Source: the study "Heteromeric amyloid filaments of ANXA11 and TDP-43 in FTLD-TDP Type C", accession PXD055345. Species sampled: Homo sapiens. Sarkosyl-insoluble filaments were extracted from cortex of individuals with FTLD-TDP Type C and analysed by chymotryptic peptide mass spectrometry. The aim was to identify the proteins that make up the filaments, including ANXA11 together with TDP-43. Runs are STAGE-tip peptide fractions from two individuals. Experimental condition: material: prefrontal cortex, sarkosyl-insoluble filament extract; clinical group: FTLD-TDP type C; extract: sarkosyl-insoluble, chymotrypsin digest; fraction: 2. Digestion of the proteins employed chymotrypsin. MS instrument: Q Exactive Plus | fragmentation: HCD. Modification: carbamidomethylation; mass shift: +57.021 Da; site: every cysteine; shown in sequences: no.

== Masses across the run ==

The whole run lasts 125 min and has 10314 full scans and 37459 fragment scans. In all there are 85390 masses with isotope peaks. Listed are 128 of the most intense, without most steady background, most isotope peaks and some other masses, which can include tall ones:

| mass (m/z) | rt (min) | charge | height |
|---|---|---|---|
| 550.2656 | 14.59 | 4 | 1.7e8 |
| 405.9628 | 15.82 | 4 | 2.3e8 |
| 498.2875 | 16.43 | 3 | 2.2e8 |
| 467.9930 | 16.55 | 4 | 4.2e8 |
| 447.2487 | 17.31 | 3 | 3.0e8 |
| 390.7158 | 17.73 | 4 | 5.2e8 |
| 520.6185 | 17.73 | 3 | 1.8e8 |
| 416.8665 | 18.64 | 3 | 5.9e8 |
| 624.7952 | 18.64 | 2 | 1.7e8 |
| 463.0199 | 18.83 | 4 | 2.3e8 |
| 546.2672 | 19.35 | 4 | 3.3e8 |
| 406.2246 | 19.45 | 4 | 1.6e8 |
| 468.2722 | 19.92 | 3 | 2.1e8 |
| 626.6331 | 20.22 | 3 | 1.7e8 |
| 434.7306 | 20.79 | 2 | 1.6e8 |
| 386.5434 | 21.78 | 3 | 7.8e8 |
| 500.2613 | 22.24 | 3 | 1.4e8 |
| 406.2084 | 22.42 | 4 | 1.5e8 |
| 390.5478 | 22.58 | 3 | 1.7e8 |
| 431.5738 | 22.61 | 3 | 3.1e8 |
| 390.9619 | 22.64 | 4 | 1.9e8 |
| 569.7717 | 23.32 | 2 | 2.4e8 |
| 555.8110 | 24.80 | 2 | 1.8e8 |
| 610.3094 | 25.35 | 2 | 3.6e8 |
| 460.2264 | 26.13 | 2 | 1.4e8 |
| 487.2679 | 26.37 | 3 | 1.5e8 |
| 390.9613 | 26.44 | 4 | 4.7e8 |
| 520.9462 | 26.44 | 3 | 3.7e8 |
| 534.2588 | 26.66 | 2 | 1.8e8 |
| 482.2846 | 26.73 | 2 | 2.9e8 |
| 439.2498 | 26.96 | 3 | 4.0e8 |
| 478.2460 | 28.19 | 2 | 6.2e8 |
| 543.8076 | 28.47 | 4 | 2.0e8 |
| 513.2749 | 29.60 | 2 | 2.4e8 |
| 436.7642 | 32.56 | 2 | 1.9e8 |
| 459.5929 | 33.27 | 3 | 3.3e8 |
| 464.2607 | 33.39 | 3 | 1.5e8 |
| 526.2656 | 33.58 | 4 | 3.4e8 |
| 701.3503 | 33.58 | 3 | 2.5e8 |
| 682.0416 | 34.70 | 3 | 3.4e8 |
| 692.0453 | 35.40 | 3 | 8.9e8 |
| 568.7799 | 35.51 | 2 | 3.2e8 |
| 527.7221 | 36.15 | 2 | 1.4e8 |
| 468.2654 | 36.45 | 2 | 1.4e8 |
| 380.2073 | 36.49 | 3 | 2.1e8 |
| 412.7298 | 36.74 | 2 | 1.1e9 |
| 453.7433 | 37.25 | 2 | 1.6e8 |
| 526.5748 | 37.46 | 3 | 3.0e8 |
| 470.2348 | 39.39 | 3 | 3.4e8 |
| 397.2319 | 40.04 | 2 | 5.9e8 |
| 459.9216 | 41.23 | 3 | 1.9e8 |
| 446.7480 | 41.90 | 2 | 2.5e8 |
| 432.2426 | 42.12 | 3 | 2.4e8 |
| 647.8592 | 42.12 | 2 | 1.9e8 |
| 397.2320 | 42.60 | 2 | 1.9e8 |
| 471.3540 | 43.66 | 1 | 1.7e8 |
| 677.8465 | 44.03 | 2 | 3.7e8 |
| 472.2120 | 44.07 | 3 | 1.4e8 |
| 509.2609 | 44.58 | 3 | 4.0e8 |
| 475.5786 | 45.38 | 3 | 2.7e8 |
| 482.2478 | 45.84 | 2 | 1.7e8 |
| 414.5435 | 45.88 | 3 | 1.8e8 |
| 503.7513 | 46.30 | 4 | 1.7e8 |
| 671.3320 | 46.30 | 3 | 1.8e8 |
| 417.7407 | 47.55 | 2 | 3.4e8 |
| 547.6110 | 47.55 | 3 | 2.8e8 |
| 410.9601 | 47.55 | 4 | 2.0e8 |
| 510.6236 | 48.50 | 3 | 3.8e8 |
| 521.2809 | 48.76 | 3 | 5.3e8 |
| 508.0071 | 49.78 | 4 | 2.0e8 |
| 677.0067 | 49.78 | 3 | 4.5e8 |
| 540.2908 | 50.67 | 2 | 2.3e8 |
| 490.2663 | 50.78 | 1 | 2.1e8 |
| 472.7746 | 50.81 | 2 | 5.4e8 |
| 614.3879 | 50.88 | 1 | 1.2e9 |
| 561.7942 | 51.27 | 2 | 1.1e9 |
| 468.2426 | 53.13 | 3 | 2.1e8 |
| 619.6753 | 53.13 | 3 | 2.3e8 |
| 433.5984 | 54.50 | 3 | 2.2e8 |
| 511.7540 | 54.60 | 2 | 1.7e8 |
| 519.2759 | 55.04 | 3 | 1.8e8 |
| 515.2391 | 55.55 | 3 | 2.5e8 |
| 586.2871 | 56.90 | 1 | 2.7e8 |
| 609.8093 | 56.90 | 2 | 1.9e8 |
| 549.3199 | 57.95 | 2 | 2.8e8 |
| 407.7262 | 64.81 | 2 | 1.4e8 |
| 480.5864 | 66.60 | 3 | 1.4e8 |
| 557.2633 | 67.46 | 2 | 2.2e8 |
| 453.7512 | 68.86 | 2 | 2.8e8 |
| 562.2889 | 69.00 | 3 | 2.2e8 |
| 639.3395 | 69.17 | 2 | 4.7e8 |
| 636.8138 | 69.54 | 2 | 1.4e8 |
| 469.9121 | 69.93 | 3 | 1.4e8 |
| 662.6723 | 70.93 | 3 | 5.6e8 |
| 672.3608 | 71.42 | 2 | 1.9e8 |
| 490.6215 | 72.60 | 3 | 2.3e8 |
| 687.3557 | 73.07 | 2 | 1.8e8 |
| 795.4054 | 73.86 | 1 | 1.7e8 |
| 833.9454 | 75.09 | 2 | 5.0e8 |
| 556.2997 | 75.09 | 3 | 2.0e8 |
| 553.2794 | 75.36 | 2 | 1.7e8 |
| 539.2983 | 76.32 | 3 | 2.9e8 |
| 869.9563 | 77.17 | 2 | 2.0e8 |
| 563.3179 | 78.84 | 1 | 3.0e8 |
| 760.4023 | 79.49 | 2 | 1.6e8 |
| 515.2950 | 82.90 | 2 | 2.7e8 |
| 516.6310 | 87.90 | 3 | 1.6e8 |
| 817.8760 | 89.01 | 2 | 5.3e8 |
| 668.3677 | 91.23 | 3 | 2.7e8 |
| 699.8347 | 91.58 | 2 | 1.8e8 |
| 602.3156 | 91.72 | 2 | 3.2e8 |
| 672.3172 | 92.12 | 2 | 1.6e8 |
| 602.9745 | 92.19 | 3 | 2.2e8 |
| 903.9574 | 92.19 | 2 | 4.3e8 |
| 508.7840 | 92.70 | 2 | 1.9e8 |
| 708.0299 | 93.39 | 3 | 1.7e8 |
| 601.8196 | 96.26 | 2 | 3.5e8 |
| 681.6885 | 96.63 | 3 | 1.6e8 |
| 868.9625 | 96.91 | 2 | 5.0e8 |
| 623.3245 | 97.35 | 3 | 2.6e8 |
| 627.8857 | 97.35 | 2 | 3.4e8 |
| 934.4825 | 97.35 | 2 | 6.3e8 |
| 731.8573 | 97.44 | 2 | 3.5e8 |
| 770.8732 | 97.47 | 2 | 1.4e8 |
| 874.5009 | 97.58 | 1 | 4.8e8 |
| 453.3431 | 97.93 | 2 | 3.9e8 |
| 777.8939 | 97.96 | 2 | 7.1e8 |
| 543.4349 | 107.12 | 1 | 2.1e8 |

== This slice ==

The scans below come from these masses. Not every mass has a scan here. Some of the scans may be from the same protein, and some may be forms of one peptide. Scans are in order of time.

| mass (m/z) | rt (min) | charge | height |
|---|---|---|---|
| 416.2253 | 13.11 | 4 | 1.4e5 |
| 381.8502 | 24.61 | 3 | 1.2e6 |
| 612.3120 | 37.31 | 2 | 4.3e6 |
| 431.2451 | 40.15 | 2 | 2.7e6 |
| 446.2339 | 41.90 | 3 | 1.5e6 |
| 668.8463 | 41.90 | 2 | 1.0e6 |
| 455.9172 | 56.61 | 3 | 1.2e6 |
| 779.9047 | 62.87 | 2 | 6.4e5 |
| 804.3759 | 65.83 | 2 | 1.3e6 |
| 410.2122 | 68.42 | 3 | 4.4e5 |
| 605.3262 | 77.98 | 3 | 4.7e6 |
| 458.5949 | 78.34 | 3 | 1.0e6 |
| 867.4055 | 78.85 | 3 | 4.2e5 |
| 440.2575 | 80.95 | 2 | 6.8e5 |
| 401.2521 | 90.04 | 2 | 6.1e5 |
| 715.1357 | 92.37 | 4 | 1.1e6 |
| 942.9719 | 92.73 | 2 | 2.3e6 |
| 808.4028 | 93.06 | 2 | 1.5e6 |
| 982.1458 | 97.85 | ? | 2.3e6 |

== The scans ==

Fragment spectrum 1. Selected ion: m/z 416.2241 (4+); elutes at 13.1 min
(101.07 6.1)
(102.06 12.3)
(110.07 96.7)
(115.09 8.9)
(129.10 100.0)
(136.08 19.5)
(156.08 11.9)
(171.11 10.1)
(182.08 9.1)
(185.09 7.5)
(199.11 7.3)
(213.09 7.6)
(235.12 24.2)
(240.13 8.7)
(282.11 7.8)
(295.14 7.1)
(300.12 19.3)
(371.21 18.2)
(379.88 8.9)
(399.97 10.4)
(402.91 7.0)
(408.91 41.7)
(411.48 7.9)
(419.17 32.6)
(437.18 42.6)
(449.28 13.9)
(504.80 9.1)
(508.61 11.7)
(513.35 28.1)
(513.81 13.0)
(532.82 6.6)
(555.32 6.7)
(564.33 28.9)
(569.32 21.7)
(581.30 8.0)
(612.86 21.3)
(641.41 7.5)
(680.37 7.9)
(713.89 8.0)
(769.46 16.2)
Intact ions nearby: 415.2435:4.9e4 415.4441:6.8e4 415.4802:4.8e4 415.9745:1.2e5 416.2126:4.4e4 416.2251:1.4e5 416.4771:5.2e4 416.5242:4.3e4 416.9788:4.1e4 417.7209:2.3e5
Annotation:
513.35: y4
641.41: y5
769.46: y6
449.28: y7(2+)
513.81: y8(2+)
564.33: y9(2+)
612.86: y10(2+)
408.91: y10(3+)
713.89: y12(2+)
508.61: y13(3+)
235.12: b2
437.18: b4
504.80: y8-H2O(2+)
555.32: y9-H2O(2+)
419.17: b4-H2O
411.48: precursor-H2O(4+)
171.11: internal-PT-CO
185.09: internal-PS
199.11: internal-PT
213.09: internal-DP
282.11: internal-PSD-H2O
300.12: internal-PSD
101.07: Q immonium
102.06: E immonium
110.07: H immonium
Candidate: HPSDPTEKQQPKRL via the M+1 peak, probability 99%

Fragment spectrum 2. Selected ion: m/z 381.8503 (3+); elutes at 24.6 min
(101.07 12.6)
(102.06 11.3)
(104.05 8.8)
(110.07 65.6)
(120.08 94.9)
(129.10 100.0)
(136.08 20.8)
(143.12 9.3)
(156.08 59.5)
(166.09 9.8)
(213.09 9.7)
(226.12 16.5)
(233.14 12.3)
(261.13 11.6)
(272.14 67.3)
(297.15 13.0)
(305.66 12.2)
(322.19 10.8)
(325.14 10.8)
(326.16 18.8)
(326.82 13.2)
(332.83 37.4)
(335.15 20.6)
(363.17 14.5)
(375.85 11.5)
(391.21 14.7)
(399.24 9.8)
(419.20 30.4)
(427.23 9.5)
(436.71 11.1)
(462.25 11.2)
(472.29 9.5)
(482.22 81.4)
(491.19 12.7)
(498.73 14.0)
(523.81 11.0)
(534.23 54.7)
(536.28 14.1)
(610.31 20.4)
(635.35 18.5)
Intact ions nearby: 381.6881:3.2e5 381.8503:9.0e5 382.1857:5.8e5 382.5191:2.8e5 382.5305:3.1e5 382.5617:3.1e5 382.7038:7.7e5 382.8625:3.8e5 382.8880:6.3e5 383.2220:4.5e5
Annotation:
166.09: y1
322.19: y2
482.22: y3
610.31: y4
305.66: y4(2+)
363.17: y5(2+)
436.71: y6(2+)
272.14: b2
419.20: b3
534.23: b4
297.15: y4-NH3(2+)
391.21: a3
375.85: precursor-H2O(3+)
120.08: F immonium
Candidate: RDFDKCRF, probability 99%

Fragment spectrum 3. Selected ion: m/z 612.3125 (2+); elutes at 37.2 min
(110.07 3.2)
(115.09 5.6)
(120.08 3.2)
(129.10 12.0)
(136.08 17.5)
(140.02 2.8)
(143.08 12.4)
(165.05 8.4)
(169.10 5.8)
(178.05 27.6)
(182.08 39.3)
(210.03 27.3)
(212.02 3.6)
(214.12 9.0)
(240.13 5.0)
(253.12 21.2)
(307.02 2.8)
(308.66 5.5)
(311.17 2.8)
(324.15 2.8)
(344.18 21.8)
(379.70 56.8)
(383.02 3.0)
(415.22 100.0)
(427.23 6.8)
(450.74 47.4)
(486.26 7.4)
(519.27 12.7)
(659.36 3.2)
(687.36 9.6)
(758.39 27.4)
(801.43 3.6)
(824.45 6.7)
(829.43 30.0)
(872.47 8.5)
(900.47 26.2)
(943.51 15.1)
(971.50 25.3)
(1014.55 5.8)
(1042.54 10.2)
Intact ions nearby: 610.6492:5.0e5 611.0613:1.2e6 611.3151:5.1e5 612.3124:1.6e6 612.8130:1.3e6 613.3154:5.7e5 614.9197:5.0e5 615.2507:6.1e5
Annotation:
182.08: y1
253.12: y2
324.15: y3
519.27: b4
687.36: b6
344.18: b6(2+)
758.39: b7
379.70: b7(2+)
829.43: b8
415.22: b8(2+)
900.47: b9
450.74: b9(2+)
971.50: b10
486.26: b10(2+)
1042.54: b11
659.36: a6
801.43: a8
872.47: a9
943.51: a10
1014.55: a11
115.09: internal-AA-CO
143.08: internal-AA
169.10: internal-PA
214.12: internal-AAA
240.13: internal-PAA
311.17: internal-PAAA
136.08: Y immonium
Candidate: RYAQPAAAAAAY, probability 99%

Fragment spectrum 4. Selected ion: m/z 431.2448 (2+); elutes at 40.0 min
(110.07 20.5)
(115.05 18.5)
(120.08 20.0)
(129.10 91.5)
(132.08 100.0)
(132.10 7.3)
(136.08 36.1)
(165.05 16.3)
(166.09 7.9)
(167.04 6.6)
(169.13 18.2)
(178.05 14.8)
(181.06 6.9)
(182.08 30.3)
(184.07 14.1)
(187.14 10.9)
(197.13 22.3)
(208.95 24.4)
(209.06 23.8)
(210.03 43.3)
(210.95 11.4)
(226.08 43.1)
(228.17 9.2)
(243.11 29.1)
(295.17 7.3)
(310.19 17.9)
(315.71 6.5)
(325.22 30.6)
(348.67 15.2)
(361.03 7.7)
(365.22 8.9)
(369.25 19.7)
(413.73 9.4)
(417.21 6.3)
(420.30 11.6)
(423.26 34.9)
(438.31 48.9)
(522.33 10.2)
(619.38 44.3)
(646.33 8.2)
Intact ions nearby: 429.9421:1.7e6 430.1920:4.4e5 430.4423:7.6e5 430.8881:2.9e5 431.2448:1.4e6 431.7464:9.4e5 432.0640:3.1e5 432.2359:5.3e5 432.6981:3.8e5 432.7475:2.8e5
Annotation:
182.08: y1
295.17: y2
423.26: y3
522.33: y4
619.38: y5
310.19: y5(2+)
243.11: b2
226.08: b2-NH3
325.22: internal-PVK
438.31: internal-PVKL
136.08: Y immonium
Candidate: NQPVKLY, probability 99%

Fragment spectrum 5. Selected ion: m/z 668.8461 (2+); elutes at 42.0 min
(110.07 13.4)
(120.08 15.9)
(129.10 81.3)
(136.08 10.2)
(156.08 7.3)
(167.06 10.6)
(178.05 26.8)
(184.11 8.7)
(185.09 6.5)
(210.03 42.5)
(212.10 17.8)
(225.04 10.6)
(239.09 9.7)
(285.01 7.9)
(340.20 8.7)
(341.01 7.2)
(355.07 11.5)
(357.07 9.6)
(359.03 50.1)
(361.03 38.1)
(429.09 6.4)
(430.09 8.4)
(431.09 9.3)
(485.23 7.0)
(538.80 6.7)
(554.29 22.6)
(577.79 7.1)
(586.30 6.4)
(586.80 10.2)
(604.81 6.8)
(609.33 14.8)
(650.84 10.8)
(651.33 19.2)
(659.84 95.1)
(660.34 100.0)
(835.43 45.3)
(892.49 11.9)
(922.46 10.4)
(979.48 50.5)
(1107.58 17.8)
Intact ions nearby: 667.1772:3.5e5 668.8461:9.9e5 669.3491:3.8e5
Annotation:
609.33: y5
835.43: y7
922.46: y8
979.48: y9
1107.58: y10
554.29: y10(2+)
586.30: b11(2+)
212.10: b2-H2O
340.20: b3-H2O
485.23: b5-NH3
577.79: b11-NH3(2+)
659.84: precursor-H2O(2+)
660.34: precursor-NH3(2+)
185.09: internal-SP
120.08: F immonium
Candidate: QTKGSPESRLSF, probability 99%

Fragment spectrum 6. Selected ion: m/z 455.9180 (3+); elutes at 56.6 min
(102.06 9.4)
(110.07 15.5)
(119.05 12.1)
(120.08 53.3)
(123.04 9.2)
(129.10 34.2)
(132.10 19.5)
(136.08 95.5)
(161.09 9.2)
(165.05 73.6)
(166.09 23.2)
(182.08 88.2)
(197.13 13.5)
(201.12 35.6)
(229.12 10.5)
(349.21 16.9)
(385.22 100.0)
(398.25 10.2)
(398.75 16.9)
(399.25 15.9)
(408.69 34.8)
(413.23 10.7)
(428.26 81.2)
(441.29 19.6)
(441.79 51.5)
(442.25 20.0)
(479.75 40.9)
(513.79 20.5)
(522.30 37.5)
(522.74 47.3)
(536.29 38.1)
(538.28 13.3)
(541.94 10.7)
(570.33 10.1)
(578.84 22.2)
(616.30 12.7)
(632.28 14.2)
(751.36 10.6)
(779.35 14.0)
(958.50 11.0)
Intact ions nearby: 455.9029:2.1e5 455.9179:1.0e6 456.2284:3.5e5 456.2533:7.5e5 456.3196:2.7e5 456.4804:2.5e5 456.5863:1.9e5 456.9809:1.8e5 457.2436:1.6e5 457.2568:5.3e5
Annotation:
182.08: y1
616.30: b6
958.50: b9
479.75: b9(2+)
536.29: b10(2+)
413.23: b8-H2O(2+)
161.09: a2
136.08: Y immonium
Candidate: TSVRGDKVDILY, probability 90%

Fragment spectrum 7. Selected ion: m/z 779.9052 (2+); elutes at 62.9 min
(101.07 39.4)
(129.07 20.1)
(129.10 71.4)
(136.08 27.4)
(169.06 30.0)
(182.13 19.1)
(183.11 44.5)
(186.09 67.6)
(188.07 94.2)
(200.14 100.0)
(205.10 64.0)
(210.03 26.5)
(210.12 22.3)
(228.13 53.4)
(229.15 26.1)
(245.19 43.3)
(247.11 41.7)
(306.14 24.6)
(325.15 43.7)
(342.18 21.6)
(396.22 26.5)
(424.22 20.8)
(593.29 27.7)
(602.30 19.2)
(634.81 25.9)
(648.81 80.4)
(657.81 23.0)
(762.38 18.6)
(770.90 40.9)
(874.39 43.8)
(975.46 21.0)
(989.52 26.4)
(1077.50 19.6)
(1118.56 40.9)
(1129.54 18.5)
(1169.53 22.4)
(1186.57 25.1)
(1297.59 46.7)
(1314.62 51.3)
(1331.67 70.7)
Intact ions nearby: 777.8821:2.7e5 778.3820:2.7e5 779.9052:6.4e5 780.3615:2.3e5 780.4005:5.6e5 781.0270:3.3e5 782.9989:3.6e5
Annotation:
245.19: y2
762.38: y7
989.52: y9
1118.56: y10
1331.67: y12
228.13: b2
342.18: b3
1129.54: b10
1186.57: b11
1314.62: b12
657.81: b12(2+)
210.12: b2-H2O
325.15: b3-NH3
424.22: b4-NH3
1169.53: b11-NH3
1297.59: b12-NH3
648.81: b12-H2O(2+)
101.07: a1
200.14: a2
770.90: precursor-H2O(2+)
129.07: internal-AG
186.09: internal-GQ
Candidate: QVNVEARCTAGQIL, probability 99%

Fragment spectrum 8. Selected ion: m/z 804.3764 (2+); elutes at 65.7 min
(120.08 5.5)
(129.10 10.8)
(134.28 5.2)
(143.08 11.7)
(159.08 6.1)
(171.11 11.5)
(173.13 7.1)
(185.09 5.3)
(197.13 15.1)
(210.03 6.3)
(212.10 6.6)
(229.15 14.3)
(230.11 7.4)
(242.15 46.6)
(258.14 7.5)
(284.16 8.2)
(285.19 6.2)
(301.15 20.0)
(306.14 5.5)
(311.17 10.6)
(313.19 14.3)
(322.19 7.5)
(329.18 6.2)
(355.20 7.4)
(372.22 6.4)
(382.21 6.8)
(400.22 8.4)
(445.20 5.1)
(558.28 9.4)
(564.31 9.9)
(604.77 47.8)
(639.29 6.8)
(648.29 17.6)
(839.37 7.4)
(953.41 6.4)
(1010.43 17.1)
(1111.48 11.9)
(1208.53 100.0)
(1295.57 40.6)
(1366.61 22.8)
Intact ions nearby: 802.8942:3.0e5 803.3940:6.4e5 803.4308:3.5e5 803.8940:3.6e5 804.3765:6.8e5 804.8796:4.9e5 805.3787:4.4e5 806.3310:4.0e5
Annotation:
322.19: y2
564.31: y4
839.37: y6
953.41: y7
1010.43: y8
1111.48: y9
1208.53: y10
604.77: y10(2+)
1295.57: y11
648.29: y11(2+)
1366.61: y12
143.08: b2
242.15: b3
313.19: b4
400.22: b5
639.29: y11-H2O(2+)
382.21: b5-H2O
285.19: a4
372.22: a5
159.08: internal-AS
171.11: internal-AV
185.09: internal-SP
258.14: internal-VAS
329.18: internal-AVAS
355.20: internal-VASP
120.08: F immonium
Candidate: AAVASPTGNCDLERF, probability 99%

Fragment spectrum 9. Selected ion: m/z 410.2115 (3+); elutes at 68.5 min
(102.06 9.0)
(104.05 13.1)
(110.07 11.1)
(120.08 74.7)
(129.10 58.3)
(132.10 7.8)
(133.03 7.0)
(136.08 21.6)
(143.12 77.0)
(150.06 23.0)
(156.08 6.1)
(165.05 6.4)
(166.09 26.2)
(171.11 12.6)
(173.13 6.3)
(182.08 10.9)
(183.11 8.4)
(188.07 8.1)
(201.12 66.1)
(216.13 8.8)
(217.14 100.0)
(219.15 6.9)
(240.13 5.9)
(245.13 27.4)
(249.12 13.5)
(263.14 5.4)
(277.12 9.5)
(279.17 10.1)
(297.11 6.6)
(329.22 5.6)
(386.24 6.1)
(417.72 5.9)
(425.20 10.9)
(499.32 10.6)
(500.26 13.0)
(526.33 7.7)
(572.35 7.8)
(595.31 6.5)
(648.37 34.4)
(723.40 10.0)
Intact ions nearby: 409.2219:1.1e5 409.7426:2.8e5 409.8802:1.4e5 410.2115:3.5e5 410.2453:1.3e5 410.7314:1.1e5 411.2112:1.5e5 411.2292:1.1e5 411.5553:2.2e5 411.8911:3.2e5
Annotation:
182.08: y1
297.11: y2
425.20: y3
595.31: y5
723.40: y6
500.26: y8(2+)
417.72: y7-H2O(2+)
201.12: a2
102.06: E immonium
120.08: F immonium
136.08: Y immonium
Candidate: DLFEKAVKDY via the M+1 peak, probability 90%

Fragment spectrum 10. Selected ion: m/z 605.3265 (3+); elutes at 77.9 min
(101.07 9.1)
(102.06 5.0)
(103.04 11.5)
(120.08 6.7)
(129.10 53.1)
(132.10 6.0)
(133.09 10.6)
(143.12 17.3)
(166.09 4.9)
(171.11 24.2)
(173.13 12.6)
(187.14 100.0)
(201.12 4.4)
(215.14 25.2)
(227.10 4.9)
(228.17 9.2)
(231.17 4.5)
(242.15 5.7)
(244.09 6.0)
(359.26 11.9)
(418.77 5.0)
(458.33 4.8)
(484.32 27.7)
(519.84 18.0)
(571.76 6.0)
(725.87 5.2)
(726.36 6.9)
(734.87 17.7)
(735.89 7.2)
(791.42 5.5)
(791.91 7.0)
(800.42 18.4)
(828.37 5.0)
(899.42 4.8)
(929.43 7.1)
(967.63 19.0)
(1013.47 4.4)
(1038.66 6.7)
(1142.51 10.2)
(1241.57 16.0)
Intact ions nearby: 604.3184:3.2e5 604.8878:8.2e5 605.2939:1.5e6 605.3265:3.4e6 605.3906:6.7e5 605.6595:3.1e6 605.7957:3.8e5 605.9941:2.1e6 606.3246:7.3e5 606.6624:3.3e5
Annotation: none made
Candidate: no reliable match

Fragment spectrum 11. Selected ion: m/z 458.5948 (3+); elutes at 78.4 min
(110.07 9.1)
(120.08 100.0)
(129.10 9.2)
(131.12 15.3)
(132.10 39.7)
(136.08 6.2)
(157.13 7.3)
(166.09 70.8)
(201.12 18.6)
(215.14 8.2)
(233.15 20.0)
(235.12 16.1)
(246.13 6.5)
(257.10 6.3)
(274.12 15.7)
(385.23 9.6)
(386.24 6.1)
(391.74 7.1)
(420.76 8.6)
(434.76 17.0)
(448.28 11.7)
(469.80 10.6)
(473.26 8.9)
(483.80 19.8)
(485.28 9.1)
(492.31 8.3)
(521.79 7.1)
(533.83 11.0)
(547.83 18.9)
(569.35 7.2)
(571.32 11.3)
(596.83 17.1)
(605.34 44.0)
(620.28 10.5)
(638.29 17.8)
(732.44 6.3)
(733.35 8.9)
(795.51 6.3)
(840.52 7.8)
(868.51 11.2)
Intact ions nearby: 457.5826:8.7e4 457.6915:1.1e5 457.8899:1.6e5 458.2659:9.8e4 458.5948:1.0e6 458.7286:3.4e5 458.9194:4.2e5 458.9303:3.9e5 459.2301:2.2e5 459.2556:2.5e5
Annotation:
132.10: y1
233.15: y2
795.51: y7
274.12: b2
473.26: b8(2+)
521.79: b9(2+)
571.32: b10(2+)
215.14: y2-H2O
246.13: a2
110.07: H immonium
Candidate: ICPHAPRIPVTL, probability 99%

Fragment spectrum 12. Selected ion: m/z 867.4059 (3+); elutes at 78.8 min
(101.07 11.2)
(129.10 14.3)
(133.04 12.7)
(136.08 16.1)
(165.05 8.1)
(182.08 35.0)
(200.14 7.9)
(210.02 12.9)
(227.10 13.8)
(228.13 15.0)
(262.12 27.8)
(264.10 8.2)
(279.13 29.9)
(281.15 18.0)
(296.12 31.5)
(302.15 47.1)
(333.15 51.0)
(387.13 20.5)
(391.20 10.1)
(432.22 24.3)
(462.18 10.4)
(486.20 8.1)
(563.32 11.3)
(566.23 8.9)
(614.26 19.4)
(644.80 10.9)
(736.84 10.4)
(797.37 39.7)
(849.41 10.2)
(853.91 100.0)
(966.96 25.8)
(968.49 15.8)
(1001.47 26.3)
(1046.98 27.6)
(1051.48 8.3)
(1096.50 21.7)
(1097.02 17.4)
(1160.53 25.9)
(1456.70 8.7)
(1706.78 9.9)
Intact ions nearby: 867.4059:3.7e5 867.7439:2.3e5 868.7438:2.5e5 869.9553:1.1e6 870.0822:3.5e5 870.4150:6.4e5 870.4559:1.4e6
Annotation:
182.08: y1
281.15: y2
200.14: b2
797.37: b14(2+)
853.91: b15(2+)
966.96: b17(2+)
1046.98: b18(2+)
1096.50: b19(2+)
1160.53: b20(2+)
391.20: y3-H2O
387.13: internal-PEC
486.20: internal-PECV
614.26: internal-PECVQ
101.07: Q immonium
133.04: C(cam) immonium
136.08: Y immonium
Candidate: KAVQGRCTVEYGEDLPECVQVY, probability 90%

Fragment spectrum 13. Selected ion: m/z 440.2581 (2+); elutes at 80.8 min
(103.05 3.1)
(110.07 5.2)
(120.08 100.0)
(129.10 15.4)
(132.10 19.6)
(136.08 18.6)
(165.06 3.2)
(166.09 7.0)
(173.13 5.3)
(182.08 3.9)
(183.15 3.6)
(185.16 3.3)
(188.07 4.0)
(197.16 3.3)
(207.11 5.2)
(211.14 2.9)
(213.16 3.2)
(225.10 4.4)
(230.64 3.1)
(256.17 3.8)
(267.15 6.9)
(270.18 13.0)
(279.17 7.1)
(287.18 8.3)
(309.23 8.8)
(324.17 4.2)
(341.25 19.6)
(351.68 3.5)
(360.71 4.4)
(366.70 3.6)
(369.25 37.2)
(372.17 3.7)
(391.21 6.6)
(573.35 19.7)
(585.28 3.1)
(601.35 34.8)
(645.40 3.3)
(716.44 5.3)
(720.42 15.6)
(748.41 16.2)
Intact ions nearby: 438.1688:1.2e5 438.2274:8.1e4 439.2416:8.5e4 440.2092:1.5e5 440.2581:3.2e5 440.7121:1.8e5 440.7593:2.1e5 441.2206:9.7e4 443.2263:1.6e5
Annotation:
132.10: y1
279.17: y2
645.40: y5
716.44: y6
391.21: b3
601.35: b5
748.41: b6
207.11: a2
573.35: a5
720.42: a6
183.15: internal-PI-CO
211.14: internal-PI
120.08: F immonium
136.08: Y immonium
Candidate: YARPIFL, probability 85%

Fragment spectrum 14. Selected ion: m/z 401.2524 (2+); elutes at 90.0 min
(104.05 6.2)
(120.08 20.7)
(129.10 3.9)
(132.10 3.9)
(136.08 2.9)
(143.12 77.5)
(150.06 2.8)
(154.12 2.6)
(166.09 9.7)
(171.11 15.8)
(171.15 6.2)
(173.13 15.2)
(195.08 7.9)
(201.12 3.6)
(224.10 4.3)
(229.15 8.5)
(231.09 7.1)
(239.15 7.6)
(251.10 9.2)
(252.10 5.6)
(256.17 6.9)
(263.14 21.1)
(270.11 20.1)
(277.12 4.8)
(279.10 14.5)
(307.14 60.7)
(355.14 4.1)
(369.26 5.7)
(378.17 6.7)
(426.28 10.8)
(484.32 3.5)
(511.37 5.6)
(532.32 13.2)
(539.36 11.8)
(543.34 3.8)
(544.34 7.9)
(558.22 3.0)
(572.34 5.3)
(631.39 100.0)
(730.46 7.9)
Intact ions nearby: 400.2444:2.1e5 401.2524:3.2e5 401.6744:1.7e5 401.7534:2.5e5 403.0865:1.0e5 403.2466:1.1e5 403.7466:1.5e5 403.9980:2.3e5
Annotation:
166.09: y1
263.14: y2
532.32: y4
631.39: y5
730.46: y6
171.11: b2
426.28: b4
539.36: b5
143.12: a2
511.37: a5
256.17: internal-VR
369.26: internal-VRL
120.08: F immonium
Candidate: AVVRLPF, probability 98%

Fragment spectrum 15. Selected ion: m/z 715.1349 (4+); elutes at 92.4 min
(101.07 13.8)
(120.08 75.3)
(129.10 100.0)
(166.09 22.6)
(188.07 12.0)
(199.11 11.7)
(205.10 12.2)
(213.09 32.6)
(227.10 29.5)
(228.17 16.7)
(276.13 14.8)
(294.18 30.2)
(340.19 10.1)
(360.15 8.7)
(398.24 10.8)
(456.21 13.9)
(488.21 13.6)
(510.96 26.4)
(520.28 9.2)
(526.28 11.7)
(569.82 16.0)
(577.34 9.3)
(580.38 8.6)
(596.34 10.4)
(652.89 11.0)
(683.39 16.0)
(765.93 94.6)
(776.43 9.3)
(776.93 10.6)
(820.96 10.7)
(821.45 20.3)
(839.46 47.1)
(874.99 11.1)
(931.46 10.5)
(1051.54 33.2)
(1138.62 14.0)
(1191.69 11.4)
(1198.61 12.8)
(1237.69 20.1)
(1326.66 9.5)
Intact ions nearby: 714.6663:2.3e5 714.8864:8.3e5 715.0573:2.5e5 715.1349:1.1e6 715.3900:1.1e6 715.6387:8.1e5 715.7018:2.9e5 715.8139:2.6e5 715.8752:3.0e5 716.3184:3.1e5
Annotation:
166.09: y1
294.18: y2
1191.69: y12
596.34: y12(2+)
652.89: y13(2+)
765.93: y15(2+)
510.96: y15(3+)
580.38: b6
839.46: b9
1051.54: b11
526.28: b11(2+)
1198.61: b12
1326.66: b13
820.96: y16-H2O(2+)
821.45: b9-H2O
129.10: a2
228.17: a3
199.11: internal-PE-CO
213.09: internal-DP
227.10: internal-PE
276.13: internal-FQ
340.19: internal-PEL
360.15: internal-PDF
456.21: internal-PVGSD
488.21: internal-PDFQ
101.07: Q immonium
120.08: F immonium
Candidate: VGVKPVGSDPDFQPELSGAGSRLAVVKF via the M+1 peak, probability 90%

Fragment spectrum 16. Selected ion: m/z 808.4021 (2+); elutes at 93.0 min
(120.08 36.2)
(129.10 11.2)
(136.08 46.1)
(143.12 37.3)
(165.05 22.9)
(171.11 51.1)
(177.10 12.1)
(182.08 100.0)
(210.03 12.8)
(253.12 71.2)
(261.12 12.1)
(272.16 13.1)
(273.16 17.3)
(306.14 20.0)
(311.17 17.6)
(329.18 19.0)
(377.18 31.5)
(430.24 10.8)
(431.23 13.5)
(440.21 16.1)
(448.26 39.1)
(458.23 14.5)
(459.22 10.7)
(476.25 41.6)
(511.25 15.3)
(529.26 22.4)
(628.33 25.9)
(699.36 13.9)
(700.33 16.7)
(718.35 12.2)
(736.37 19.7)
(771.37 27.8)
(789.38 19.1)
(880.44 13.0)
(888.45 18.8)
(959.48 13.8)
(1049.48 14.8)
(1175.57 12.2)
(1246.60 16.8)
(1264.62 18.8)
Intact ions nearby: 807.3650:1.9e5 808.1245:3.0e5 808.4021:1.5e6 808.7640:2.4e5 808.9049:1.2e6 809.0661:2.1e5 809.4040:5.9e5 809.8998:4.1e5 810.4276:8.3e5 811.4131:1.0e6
Annotation:
182.08: y1
253.12: y2
880.44: y9
171.11: b2
272.16: b3
329.18: b4
476.25: b5
736.37: b7
1264.62: b13
311.17: b4-H2O
458.23: b5-H2O
1175.57: b12-H2O
143.12: a2
448.26: a5
261.12: internal-PY
306.14: internal-TGF
459.22: internal-PYPT
529.26: internal-PTTGTA
120.08: F immonium
136.08: Y immonium
Candidate: AVTGFPYPTTGTAVAY, probability 99%

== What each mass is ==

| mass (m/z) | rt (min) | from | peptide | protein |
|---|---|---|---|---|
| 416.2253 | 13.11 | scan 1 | HPSDPTEKQQPKRL via the M+1 peak | RBFOX3 |
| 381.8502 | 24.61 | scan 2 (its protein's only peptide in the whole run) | RDFDKCRF | NAGK (rests on one peptide) |
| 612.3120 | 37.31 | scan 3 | RYAQPAAAAAAY | RBFOX3 |
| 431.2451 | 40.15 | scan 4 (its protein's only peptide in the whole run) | NQPVKLY | TXNL1 (rests on one peptide) |
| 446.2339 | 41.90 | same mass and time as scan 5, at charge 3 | QTKGSPESRLSF | GANAB |
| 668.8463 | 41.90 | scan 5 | QTKGSPESRLSF | GANAB |
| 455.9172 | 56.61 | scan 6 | TSVRGDKVDILY | SUPT16H |
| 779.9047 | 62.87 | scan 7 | QVNVEARCTAGQIL | DCLK2 |
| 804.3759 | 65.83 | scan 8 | AAVASPTGNCDLERF | SLC27A4 |
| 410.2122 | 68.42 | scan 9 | DLFEKAVKDY via the M+1 peak | SART3 |
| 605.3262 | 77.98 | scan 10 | not assigned | - |
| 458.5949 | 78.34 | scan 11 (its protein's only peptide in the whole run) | ICPHAPRIPVTL | LYPLA2 (rests on one peptide) |
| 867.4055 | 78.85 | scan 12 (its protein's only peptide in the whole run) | KAVQGRCTVEYGEDLPECVQVY | DNMT1 (rests on one peptide) |
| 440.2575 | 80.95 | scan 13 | YARPIFL | SLC27A4 (or a close relative) |
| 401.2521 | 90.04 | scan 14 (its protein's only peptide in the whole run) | AVVRLPF | KLHL29 (rests on one peptide) |
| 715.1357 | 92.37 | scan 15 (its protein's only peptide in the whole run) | VGVKPVGSDPDFQPELSGAGSRLAVVKF via the M+1 peak | TXNL1 (rests on one peptide) |
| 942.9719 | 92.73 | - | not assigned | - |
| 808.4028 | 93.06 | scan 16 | AVTGFPYPTTGTAVAY | RBFOX3 |
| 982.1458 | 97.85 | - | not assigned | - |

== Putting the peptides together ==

- Scans 1, 3 and 16: 3 peptides of RNA binding protein fox-1 homolog 3 (RBFOX3, A6NFN3). These scans cover residues 88-101, 207-222 and 272-283 of its 312 residues.
- Scans 4 and 15: 2 peptides of Thioredoxin-like protein 1 (TXNL1, O43396). These scans cover residues 2-29 and 172-178 of its 289 residues.
- Scans 8 and 13: 2 peptides of Long-chain fatty acid transport protein 4 (SLC27A4, Q6P1M0). These scans cover residues 551-565 and 576-582 of its 643 residues. 1 of the peptides could also come from a close relative.